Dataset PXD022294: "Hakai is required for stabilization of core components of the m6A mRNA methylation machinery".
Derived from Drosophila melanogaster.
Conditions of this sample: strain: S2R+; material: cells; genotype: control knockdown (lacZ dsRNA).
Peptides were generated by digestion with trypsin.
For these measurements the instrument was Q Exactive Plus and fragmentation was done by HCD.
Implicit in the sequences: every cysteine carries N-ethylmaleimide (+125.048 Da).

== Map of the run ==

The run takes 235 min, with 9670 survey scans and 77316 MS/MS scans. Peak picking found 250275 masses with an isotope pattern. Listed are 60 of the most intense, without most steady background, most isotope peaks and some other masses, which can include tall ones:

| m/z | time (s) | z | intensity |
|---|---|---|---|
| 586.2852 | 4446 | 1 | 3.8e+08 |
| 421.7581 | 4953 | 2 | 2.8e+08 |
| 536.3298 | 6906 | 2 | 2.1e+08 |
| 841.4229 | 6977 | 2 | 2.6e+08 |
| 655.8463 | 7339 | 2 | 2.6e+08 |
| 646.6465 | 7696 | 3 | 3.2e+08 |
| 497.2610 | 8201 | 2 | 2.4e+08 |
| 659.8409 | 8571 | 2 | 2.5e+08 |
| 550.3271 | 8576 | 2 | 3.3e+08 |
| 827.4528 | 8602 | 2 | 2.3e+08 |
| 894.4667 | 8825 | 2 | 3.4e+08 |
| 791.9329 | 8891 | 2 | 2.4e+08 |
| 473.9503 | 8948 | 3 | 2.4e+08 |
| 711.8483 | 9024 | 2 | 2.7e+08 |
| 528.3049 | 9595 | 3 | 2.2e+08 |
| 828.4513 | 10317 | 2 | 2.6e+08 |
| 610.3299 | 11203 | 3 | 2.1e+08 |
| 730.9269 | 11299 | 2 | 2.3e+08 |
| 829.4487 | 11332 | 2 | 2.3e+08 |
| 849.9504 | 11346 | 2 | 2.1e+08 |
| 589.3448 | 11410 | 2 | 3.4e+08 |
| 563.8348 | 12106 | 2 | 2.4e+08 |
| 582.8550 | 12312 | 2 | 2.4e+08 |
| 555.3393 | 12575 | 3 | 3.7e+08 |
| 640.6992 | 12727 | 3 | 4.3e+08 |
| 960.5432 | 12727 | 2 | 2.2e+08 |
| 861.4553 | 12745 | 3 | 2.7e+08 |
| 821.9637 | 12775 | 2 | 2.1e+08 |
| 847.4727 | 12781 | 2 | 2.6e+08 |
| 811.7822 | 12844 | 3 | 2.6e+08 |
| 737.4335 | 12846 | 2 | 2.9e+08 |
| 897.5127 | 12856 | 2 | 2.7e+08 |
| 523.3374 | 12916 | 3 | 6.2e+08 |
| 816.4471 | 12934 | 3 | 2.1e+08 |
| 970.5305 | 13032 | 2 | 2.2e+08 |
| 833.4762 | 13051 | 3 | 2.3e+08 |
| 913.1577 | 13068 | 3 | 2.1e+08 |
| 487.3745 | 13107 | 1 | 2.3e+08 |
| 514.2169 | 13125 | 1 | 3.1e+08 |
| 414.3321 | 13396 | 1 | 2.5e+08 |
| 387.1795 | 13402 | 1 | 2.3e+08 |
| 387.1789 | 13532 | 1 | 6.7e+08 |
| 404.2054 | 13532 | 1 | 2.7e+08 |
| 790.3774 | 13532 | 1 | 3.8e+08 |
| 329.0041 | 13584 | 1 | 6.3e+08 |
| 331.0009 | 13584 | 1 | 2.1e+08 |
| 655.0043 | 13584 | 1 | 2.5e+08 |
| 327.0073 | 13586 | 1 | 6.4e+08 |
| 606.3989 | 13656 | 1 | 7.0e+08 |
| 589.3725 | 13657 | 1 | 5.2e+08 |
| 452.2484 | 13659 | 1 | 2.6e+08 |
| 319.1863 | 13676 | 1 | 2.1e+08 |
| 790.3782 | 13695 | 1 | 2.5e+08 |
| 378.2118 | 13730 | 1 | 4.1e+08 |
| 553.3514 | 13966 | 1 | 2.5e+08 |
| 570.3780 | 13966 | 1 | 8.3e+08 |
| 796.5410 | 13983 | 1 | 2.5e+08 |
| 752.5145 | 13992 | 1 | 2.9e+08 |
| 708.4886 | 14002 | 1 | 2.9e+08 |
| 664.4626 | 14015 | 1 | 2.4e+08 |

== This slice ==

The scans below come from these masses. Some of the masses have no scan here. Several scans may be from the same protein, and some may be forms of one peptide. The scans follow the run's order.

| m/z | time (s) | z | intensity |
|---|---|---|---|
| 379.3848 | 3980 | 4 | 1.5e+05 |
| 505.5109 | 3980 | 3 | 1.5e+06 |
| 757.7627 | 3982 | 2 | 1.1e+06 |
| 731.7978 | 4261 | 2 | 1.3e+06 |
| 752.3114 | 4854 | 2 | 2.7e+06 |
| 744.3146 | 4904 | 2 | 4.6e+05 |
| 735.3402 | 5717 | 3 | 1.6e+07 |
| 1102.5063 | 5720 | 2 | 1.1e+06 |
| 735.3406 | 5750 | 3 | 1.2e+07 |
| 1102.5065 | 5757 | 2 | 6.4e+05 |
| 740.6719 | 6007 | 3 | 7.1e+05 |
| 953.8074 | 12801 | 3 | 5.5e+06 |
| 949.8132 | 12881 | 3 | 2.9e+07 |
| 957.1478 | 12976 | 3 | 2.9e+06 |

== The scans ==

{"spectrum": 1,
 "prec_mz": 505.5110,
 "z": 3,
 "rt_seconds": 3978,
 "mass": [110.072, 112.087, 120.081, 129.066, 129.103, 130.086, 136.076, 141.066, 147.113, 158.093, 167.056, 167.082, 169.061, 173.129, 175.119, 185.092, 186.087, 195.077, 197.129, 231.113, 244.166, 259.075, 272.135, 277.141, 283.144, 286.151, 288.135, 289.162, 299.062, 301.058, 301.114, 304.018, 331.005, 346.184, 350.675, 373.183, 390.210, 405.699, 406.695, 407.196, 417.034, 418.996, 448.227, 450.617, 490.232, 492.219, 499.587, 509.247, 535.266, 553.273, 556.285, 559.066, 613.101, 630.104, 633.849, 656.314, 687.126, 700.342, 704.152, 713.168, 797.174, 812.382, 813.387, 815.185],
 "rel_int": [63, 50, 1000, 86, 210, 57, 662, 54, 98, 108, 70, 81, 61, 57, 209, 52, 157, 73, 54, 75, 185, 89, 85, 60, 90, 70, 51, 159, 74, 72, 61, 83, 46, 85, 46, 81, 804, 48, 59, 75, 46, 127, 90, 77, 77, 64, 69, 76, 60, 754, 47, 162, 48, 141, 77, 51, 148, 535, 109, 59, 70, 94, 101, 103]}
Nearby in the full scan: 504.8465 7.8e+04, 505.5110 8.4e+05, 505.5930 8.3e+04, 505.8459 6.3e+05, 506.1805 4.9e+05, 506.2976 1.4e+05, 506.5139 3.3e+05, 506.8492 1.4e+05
Matched peaks:
112.087 → R-NH3 immonium
120.081 → F immonium
129.066 → internal AG
136.076 → Y immonium
158.093 → y1-NH3
175.119 → y1
186.087 → internal GQ
272.135 → y2-NH3
277.141 → y4++
289.162 → y2
301.114 → internal NDA
350.675 → y5++
373.183 → y3-NH3
390.210 → y3
405.699 → y6-H2O++
535.266 → y4-H2O
553.273 → y4
559.066 → b4
630.104 → b5
687.126 → b6
700.342 → y5
797.174 → b7-H2O
815.185 → b7
Top hit: EM(+15.99)NDAGQFYTNR plus an iron(III) ion in place of three protons (+52.911 Da), site not determined - strong

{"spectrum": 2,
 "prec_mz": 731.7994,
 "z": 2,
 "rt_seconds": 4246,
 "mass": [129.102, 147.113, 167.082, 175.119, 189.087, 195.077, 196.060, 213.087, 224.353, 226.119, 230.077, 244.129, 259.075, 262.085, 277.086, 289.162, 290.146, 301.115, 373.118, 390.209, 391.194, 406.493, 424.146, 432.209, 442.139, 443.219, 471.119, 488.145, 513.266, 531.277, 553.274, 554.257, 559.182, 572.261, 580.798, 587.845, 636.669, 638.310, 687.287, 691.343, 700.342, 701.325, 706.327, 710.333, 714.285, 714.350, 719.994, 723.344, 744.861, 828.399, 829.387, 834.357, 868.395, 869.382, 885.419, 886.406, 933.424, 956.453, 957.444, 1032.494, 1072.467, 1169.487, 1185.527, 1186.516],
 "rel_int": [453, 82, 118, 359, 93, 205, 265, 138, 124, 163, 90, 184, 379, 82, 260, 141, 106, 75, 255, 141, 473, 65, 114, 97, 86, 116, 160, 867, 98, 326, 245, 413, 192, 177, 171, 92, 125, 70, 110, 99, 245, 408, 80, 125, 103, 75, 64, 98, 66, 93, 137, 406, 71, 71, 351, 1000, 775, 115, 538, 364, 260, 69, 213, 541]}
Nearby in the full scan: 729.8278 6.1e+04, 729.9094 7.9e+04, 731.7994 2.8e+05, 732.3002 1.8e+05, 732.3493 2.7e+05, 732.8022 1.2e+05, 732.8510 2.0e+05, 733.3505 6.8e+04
Matched peaks:
175.119 → y1
213.087 → b2-CH4SO
230.077 → internal ND
259.075 → b2-H2O
262.085 → internal M(+15.99)N
277.086 → b2
290.146 → y2
301.115 → internal NDA
373.118 → b3-H2O
391.194 → y3
488.145 → b4-H2O
554.257 → y4
559.182 → b5-H2O
701.325 → y5
829.387 → y6
868.395 → y7-H2O
869.382 → y7-NH3
886.406 → y7
957.444 → y8
1072.467 → y9
1169.487 → y10-NH3
1186.516 → y10
Top hit: EM(+15.99)NDAGQFYTN(+0.98)R - moderate; alternatively EM(+15.99)NDAGQ(+0.98)FYTNR - very weak

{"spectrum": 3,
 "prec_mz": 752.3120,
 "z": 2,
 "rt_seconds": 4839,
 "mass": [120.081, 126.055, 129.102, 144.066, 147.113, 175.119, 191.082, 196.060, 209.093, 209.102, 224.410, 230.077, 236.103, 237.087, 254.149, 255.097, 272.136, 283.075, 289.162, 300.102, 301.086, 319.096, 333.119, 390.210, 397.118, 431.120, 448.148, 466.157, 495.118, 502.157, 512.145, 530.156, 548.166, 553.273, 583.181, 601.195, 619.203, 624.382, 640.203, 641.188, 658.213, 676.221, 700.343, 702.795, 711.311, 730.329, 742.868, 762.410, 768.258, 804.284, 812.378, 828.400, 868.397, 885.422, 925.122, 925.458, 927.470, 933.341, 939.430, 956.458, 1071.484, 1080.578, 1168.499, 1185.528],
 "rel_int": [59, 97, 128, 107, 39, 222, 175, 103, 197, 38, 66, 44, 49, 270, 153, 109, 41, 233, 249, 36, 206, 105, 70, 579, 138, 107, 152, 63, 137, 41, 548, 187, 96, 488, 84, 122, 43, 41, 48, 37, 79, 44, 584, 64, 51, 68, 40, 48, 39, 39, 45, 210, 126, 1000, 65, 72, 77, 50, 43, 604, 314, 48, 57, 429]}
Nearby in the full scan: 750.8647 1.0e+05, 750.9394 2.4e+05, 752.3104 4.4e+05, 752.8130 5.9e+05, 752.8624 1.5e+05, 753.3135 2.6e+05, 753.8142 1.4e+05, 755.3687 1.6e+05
Against scan 1, this peptide measures about 10.90 Da lighter. Recurring here: scan 1's y1, y2, y3, y4 and y5. Shifted by that mass: that scan's b4 to 548.166, b5 to 619.203, b6 to 676.221, b7 to 804.284.
Matched peaks:
120.081 → F immonium
144.066 → a1
175.119 → y1
230.077 → internal ND
255.097 → b2-CH4SO
272.136 → y2-NH3
289.162 → y2
301.086 → b2-H2O
319.096 → b2
390.210 → y3
448.148 → internal M(+15.99)NDA
530.156 → b4-H2O
548.166 → b4
553.273 → y4
601.195 → b5-H2O
619.203 → b5
658.213 → b6-H2O
676.221 → b6
700.343 → y5
804.284 → b7
828.400 → y6
868.397 → y7-NH3
885.422 → y7
933.341 → b8-H2O
939.430 → y8-NH3
956.458 → y8
1071.484 → y9
1168.499 → y10-NH3
1185.528 → y10
Top hit: (+42.01)-EM(+15.99)NDAGQFYTNR - strong

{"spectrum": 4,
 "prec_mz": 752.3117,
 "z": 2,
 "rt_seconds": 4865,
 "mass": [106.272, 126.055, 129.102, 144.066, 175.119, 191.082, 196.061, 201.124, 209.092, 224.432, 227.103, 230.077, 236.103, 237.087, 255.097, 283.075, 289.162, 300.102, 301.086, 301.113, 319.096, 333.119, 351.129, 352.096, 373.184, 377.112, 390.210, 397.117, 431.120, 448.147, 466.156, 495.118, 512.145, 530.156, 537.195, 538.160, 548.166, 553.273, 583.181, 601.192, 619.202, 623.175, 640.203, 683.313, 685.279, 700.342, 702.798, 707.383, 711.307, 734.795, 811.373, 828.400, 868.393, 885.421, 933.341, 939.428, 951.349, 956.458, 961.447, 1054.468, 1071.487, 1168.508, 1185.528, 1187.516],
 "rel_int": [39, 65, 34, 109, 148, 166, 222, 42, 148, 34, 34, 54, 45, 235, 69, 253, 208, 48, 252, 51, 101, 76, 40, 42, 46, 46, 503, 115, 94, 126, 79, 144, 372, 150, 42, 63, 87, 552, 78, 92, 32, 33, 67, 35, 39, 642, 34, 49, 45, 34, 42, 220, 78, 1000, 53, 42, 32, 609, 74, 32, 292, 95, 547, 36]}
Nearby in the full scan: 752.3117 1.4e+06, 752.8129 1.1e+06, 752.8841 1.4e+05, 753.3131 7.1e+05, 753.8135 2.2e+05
The same precursor as scan 3 and at about the same time. The peaks in common include scan 3's y3, y4, y5, y6, y7, y8, y9 and y10.
Matched peaks:
144.066 → a1
175.119 → y1
230.077 → internal ND
255.097 → b2-CH4SO
289.162 → y2
301.086 → b2-H2O
301.113 → internal NDA
319.096 → b2
373.184 → y3-NH3
377.112 → internal M(+15.99)ND
390.210 → y3
448.147 → internal M(+15.99)NDA
530.156 → b4-H2O
548.166 → b4
553.273 → y4
601.192 → b5-H2O
619.202 → b5
683.313 → y5-NH3
700.342 → y5
811.373 → y6-NH3
828.400 → y6
868.393 → y7-NH3
885.421 → y7
933.341 → b8-H2O
939.428 → y8-NH3
951.349 → b8
956.458 → y8
1054.468 → y9-NH3
1071.487 → y9
1168.508 → y10-NH3
1185.528 → y10
Top hit: (+42.01)-EM(+15.99)NDAGQFYTNR - strong

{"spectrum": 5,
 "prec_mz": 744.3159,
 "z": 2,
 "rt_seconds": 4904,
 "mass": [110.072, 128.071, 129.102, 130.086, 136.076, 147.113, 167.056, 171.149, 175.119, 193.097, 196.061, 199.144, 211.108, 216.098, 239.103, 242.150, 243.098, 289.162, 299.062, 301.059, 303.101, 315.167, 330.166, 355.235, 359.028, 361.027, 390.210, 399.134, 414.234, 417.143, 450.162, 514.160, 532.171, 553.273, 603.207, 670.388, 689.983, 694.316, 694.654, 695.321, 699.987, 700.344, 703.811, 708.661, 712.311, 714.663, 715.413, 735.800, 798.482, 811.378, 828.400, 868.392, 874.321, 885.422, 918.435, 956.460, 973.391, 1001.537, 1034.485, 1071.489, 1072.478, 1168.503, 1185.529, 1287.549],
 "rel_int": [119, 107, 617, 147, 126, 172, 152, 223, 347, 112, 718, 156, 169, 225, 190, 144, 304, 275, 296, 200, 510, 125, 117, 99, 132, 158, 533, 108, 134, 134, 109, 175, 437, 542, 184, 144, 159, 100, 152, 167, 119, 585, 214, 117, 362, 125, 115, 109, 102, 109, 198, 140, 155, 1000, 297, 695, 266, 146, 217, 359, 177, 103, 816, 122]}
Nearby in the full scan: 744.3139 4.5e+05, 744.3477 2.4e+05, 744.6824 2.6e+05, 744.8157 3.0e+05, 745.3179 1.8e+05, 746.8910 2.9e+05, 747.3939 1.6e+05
Against scan 4, this peptide measures about 15.99 Da lighter. Shared peaks include that scan's y3, y4, y5, y6, y7, y8, y9 and y10. Shifted by that mass: that scan's b2 to 303.101, b4 to 532.171, b5 to 603.207.
Matched peaks:
136.076 → Y immonium
175.119 → y1
216.098 → internal TN
289.162 → y2
303.101 → b2
390.210 → y3
399.134 → b3-H2O
417.143 → b3
514.160 → b4-H2O
532.171 → b4
553.273 → y4
603.207 → b5
700.344 → y5
735.800 → precursor-NH3++
811.378 → y6-NH3
828.400 → y6
868.392 → y7-NH3
885.422 → y7
956.460 → y8
1071.489 → y9
1168.503 → y10-NH3
1185.529 → y10
Top hit: (+42.01)-EMNDAGQFYTNR - strong

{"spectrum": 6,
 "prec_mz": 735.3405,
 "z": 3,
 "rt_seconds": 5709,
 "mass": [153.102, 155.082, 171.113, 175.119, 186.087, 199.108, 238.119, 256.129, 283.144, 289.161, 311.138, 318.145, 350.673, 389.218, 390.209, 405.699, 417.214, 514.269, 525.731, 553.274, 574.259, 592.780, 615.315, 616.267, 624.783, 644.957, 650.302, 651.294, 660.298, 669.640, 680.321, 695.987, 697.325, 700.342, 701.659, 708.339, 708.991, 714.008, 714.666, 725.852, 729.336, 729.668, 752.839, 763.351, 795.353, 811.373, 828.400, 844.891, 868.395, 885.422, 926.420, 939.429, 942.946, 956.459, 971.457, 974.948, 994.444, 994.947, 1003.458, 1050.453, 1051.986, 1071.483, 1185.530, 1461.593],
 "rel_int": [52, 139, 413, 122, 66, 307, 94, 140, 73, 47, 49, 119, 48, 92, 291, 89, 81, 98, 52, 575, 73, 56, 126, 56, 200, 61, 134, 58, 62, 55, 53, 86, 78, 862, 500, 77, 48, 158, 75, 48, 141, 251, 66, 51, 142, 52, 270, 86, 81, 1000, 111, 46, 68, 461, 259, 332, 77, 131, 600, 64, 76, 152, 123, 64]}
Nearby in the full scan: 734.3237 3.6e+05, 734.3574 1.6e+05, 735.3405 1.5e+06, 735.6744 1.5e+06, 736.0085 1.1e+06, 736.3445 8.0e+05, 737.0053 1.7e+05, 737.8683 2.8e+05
Compared with scan 1, this peptide measures about 689.49 Da heavier. The peaks in common include that scan's y1, y2, y3, y4, y5 and y5++.
Matched peaks:
155.082 → internal PG
171.113 → a2
175.119 → y1
186.087 → internal GQ
199.108 → b2
238.119 → b3-H2O
256.129 → b3
283.144 → internal FY-CO
289.161 → y2
311.138 → internal FY
318.145 → internal GPY
350.673 → y5++
390.209 → y3
405.699 → y6-H2O++
417.214 → internal GPYV
514.269 → internal PGPYV
553.274 → y4
615.315 → b6
616.267 → b11-NH3++
624.783 → b11++
650.302 → y16+++
651.294 → b12-H2O++
660.298 → b12++
700.342 → y5
701.659 → y18+++
714.008 → precursor-CH4SO+++
729.336 → precursor-H2O+++
729.668 → precursor-NH3+++
752.839 → b14++
763.351 → y13-CH4SO++
795.353 → y13++
811.373 → y6-NH3
828.400 → y6
844.891 → y14++
868.395 → y7-NH3
885.422 → y7
926.420 → y15++
939.429 → y8-NH3
942.946 → y16-CH4SO++
956.459 → y8
971.457 → y17-CH4SO++
974.948 → y16++
994.444 → y17-H2O++
994.947 → y17-NH3++
1003.458 → y17++
1051.986 → y18++
1071.483 → y9
1185.530 → y10
Top hit: TPGPYVKEM(+15.99)NDAGQFYTNR - very strong

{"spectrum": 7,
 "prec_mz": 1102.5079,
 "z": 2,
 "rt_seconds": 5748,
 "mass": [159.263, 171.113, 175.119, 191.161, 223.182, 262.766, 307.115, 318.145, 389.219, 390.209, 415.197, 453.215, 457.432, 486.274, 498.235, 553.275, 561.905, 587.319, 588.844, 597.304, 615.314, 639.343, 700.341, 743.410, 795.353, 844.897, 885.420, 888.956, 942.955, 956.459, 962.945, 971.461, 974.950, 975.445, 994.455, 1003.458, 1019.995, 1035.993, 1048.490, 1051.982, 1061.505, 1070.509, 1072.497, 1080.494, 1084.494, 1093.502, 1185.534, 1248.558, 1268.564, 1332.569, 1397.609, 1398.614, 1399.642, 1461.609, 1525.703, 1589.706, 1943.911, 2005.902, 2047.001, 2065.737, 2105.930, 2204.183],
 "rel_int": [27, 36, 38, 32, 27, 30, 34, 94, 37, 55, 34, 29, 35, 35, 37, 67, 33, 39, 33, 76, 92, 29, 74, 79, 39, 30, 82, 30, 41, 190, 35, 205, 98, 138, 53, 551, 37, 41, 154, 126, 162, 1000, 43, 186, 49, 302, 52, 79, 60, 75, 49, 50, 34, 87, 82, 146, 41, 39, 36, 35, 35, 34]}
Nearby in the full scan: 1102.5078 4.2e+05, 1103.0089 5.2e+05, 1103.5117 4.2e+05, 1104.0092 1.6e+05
Same neutral mass as scan 6, at another charge. The peaks in common include scan 6's y7, y8, y10, y13++, y14++, y16++, y17++ and y18++.
Matched peaks:
171.113 → a2
175.119 → y1
318.145 → internal GPY
390.209 → y3
415.197 → internal PGPY
498.235 → b5-H2O
553.275 → y4
587.319 → a6
597.304 → b6-H2O
615.314 → b6
700.341 → y5
743.410 → b7
795.353 → y13++
844.897 → y14++
885.420 → y7
942.955 → y16-CH4SO++
956.459 → y8
971.461 → y17-CH4SO++
974.950 → y16++
975.445 → y16++ isotope
994.455 → y17-H2O++
1003.458 → y17++
1051.982 → y18++
1070.509 → precursor-CH4SO++
1093.502 → precursor-H2O++
1185.534 → y10
1248.558 → b11
1268.564 → y11-CH4SO
1332.569 → y11
1397.609 → y12-CH4SO
1398.614 → y12-CH4SO isotope
1461.609 → y12
1525.703 → y13-CH4SO
1589.706 → y13
2005.902 → y17
Top hit: TPGPYVKEM(+15.99)NDAGQFYTNR - very strong

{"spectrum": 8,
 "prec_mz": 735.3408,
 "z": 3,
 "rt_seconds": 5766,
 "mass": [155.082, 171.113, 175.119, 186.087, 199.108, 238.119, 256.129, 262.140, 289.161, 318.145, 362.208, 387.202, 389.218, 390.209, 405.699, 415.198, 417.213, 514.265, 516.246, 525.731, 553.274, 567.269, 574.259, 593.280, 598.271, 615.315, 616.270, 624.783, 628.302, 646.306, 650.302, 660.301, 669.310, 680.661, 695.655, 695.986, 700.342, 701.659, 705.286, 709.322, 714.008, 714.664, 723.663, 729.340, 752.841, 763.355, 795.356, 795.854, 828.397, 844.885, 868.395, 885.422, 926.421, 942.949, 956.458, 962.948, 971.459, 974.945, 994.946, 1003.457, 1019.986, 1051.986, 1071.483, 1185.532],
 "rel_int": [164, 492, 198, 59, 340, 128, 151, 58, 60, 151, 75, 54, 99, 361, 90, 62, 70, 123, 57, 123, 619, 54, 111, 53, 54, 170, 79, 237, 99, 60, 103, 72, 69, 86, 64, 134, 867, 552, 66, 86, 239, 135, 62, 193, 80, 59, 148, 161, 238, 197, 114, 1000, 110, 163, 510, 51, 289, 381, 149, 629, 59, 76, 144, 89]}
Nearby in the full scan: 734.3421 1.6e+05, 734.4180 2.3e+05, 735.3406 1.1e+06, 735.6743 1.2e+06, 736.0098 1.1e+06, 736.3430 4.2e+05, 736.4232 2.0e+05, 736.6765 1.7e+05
The same neutral mass as scan 7, at another charge and at about the same time. The peaks in common include that scan's y7, y8, y10, y13++, y14++, y16++, y17++ and y18++.
Matched peaks:
155.082 → internal PG
171.113 → a2
175.119 → y1
186.087 → internal GQ
199.108 → b2
238.119 → b3-H2O
256.129 → b3
289.161 → y2
318.145 → internal GPY
390.209 → y3
405.699 → y6-H2O++
415.198 → internal PGPY
417.213 → internal GPYV
514.265 → internal PGPYV
516.246 → b5
553.274 → y4
567.269 → b10++
615.315 → b6
616.270 → b11-NH3++
624.783 → b11++
650.302 → y16+++
660.301 → b12++
669.310 → y17+++
700.342 → y5
701.659 → y18+++
714.008 → precursor-CH4SO+++
729.340 → precursor-H2O+++
752.841 → b14++
763.355 → y13-CH4SO++
795.356 → y13++
795.854 → y13++ isotope
828.397 → y6
844.885 → y14++
868.395 → y7-NH3
885.422 → y7
926.421 → y15++
942.949 → y16-CH4SO++
956.458 → y8
971.459 → y17-CH4SO++
974.945 → y16++
994.946 → y17-NH3++
1003.457 → y17++
1019.986 → y18-CH4SO++
1051.986 → y18++
1071.483 → y9
1185.532 → y10
Top hit: TPGPYVKEM(+15.99)NDAGQFYTNR - very strong

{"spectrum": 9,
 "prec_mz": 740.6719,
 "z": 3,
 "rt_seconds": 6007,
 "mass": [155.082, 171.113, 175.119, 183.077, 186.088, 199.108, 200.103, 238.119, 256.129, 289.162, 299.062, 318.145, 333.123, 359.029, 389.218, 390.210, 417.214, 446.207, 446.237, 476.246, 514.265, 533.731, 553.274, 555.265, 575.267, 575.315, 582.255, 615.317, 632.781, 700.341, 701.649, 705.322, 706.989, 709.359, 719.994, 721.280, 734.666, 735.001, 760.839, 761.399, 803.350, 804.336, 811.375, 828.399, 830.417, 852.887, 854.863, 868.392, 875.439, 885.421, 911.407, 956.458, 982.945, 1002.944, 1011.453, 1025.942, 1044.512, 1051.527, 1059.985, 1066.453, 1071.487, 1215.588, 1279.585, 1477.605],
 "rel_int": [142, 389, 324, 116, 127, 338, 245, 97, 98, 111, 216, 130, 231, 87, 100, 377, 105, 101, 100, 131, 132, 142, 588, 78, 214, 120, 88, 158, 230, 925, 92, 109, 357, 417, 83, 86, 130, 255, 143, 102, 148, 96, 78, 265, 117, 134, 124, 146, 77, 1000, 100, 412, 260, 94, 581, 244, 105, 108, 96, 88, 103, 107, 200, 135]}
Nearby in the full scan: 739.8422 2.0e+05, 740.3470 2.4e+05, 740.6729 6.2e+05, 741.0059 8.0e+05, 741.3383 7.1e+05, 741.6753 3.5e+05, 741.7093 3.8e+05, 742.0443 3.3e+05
Against scan 7, the neutral mass is about 15.99 Da heavier. Shared peaks include that scan's b6, y1, y3, y4, y5, y7 and y8. Moved by the same mass, divided by the ion's charge: that scan's y12 to 1477.605, y13++ to 803.350, y14++ to 852.887, y16++ to 982.945, y17++ to 1011.453.
Matched peaks:
155.082 → internal PG
171.113 → a2
175.119 → y1
186.088 → internal GQ
199.108 → b2
238.119 → b3-H2O
256.129 → b3
289.162 → y2
318.145 → internal GPY
390.210 → y3
417.214 → internal GPYV
514.265 → internal PGPYV
553.274 → y4
575.267 → b10++
615.317 → b6
632.781 → b11++
700.341 → y5
706.989 → y18+++
734.666 → precursor-H2O+++
735.001 → precursor-NH3+++
760.839 → b14++
803.350 → y13++
811.375 → y6-NH3
828.399 → y6
852.887 → y14++
868.392 → y7-NH3
885.421 → y7
956.458 → y8
982.945 → y16++
1002.944 → y17-NH3++
1011.453 → y17++
1059.985 → y18++
1071.487 → y9
1477.605 → y12
Top hit: TPGPYVKEM(+31.99)NDAGQFYTNR - strong

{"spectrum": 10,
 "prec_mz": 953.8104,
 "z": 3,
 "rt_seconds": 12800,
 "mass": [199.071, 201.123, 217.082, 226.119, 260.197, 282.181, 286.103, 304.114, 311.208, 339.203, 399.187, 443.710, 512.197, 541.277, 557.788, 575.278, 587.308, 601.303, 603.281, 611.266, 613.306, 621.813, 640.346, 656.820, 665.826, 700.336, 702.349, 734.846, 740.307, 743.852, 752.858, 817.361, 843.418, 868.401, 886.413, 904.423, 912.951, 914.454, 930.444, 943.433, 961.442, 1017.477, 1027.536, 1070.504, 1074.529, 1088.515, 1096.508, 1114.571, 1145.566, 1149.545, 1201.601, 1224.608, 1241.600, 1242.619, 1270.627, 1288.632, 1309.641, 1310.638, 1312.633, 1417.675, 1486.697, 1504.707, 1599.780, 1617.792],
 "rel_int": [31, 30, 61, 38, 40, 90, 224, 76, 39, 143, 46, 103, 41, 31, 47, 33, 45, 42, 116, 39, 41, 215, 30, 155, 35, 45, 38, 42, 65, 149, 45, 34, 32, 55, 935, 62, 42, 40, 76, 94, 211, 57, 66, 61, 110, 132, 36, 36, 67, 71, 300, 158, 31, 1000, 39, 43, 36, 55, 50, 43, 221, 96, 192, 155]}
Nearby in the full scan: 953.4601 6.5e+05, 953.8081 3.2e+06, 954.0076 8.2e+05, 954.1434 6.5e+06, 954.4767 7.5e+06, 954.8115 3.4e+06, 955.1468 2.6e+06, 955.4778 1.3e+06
Matched peaks:
199.071 → internal SE-H2O
201.123 → internal LS
217.082 → internal SE
282.181 → internal IPA
286.103 → internal SES-H2O
304.114 → internal SES
339.203 → internal PALG
443.710 → y6-H2O++
541.277 → internal PALGW(+15.99)
601.303 → b11++
603.281 → y4
613.306 → y10-NH3++
621.813 → y10++
640.346 → internal PALGW(+15.99)V
700.336 → b13-H2O++
702.349 → y5
743.852 → b14-H2O++
752.858 → b14++
817.361 → b7
886.413 → y6-H2O
904.423 → y6
930.444 → b8
943.433 → y7-H2O
961.442 → y7
1017.477 → b9
1070.504 → b10-H2O
1074.529 → y8
1088.515 → b10
1145.566 → y9
1201.601 → b11
1224.608 → y10-H2O
1242.619 → y10
1270.627 → b12-H2O
1288.632 → b12
1417.675 → b13
1486.697 → b14-H2O
1504.707 → b14
1599.780 → b15-H2O
1617.792 → b15
Top hit: SSPFFNHLSAISESIPALGW(+15.99)VCVEK - strong

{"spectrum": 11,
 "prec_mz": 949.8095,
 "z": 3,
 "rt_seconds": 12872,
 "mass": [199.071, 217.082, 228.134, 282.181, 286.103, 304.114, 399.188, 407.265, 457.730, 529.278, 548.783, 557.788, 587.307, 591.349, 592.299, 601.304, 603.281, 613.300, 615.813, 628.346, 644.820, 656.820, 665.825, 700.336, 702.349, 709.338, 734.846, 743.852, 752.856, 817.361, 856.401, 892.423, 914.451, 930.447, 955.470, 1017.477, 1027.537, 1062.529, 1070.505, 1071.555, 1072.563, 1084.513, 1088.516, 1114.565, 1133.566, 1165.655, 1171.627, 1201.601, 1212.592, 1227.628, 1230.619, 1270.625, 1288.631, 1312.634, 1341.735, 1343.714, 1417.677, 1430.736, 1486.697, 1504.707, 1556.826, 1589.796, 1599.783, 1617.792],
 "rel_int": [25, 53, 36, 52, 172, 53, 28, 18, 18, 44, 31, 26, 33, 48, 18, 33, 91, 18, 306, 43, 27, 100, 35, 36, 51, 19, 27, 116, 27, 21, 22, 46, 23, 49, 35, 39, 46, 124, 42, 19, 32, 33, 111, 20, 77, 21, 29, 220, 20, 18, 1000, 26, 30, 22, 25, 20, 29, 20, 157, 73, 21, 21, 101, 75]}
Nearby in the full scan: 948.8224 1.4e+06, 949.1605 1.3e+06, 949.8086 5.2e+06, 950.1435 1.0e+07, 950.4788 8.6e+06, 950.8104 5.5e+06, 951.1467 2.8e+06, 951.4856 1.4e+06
Compared with scan 10, this peptide measures about 12.00 Da lighter. Recurring here: scan 10's b11++, b12, b13, b14, b14++, b15, y4 and y5. Shifted by that mass, divided by the ion's charge: that scan's y6 to 892.423, y8 to 1062.529, y9 to 1133.566, y10 to 1230.619, y10++ to 615.813.
Matched peaks:
199.071 → internal SE-H2O
217.082 → internal SE
282.181 → internal IPA
286.103 → internal SES-H2O
304.114 → internal SES
529.278 → internal PALGW(+3.99)
592.299 → b11-H2O++
601.304 → b11++
603.281 → y4
615.813 → y10++
628.346 → internal PALGW(+3.99)V
644.820 → b12++
700.336 → b13-H2O++
702.349 → y5
709.338 → b13++
743.852 → b14-H2O++
752.856 → b14++
817.361 → b7
892.423 → y6
930.447 → b8
1017.477 → b9
1062.529 → y8
1070.505 → b10-H2O
1088.516 → b10
1114.565 → b21-NH3++
1133.566 → y9
1201.601 → b11
1230.619 → y10
1270.625 → b12-H2O
1288.631 → b12
1343.714 → y11
1417.677 → b13
1430.736 → y12
1486.697 → b14-H2O
1504.707 → b14
1589.796 → a15
1599.783 → b15-H2O
1617.792 → b15
Top hit: SSPFFNHLSAISESIPALGW(+3.99)VCVEK - strong

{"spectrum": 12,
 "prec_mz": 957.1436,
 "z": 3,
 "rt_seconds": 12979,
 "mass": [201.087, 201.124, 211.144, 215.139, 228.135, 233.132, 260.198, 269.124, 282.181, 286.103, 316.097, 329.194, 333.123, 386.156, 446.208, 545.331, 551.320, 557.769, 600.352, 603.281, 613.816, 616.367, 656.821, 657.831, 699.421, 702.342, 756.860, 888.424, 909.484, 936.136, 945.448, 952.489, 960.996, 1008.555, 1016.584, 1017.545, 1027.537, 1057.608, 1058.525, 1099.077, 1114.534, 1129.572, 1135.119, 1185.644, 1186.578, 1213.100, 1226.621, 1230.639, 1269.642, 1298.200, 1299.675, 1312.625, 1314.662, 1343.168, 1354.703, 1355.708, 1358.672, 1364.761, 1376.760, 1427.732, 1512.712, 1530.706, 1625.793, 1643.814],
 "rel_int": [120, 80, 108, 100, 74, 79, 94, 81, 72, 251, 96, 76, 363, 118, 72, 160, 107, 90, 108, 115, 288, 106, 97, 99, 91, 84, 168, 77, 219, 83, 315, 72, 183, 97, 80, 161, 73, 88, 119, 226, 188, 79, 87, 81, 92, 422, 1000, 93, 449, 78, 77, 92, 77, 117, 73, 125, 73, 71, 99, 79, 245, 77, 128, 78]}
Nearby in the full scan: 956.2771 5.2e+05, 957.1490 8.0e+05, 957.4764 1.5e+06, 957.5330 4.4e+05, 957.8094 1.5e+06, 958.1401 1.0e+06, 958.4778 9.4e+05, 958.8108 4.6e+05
Matched peaks:
201.087 → b2
201.124 → internal LS
211.144 → internal IP
282.181 → internal IPA
557.769 → b10++
603.281 → y4
613.816 → y10++
657.831 → b12++
702.342 → y5
756.860 → b14-H2O++
888.424 → y6
945.448 → y7
1058.525 → y8
1114.534 → b10
1129.572 → y9
1213.100 → y21++
1226.621 → y10
1314.662 → b12
1512.712 → b14-H2O
1530.706 → b14
1625.793 → b15-H2O
1643.814 → b15
Top hit: (+26.02)-SSPFFNHLSAISESIPALGWVCVEK - weak

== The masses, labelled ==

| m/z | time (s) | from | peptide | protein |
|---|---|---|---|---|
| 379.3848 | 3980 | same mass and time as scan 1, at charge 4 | EM(+15.99)NDAGQFYTNR and an iron(III) ion in place of three protons (+52.911 Da), position not fixed by the fragments | capt |
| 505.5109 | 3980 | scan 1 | EM(+15.99)NDAGQFYTNR + an iron(III) ion in place of three protons (+52.911 Da) (site open) | capt |
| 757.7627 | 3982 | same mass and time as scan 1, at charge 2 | EM(+15.99)NDAGQFYTNR + an iron(III) ion in place of three protons (+52.911 Da) (site open) | capt |
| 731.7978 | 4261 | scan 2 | EM(+15.99)NDAGQFYTN(+0.98)R (site uncertain) | capt |
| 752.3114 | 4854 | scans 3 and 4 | (+42.01)-EM(+15.99)NDAGQFYTNR | capt |
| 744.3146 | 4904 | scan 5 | (+42.01)-EMNDAGQFYTNR | capt |
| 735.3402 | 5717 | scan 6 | TPGPYVKEM(+15.99)NDAGQFYTNR | capt |
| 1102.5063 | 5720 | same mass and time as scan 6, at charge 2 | TPGPYVKEM(+15.99)NDAGQFYTNR | capt |
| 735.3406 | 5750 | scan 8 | TPGPYVKEM(+15.99)NDAGQFYTNR | capt |
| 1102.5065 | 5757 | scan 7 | TPGPYVKEM(+15.99)NDAGQFYTNR | capt |
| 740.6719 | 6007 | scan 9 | TPGPYVKEM(+31.99)NDAGQFYTNR | capt |
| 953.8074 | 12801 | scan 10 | SSPFFNHLSAISESIPALGW(+15.99)VCVEK | capt |
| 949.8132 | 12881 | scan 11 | SSPFFNHLSAISESIPALGW(+3.99)VCVEK | capt |
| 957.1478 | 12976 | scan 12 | (+26.02)-SSPFFNHLSAISESIPALGWVCVEK (uncertain) | capt, if the peptide is right |

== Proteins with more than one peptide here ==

- Scans 1, 2, 3, 4, 5, 6, 7, 8, 9, 10 and 11: 3 peptides of Adenylyl cyclase-associated protein (capt, Q9VPX6). These scans cover residues 442-485 of its 783 residues. Scan 12 may belong here too.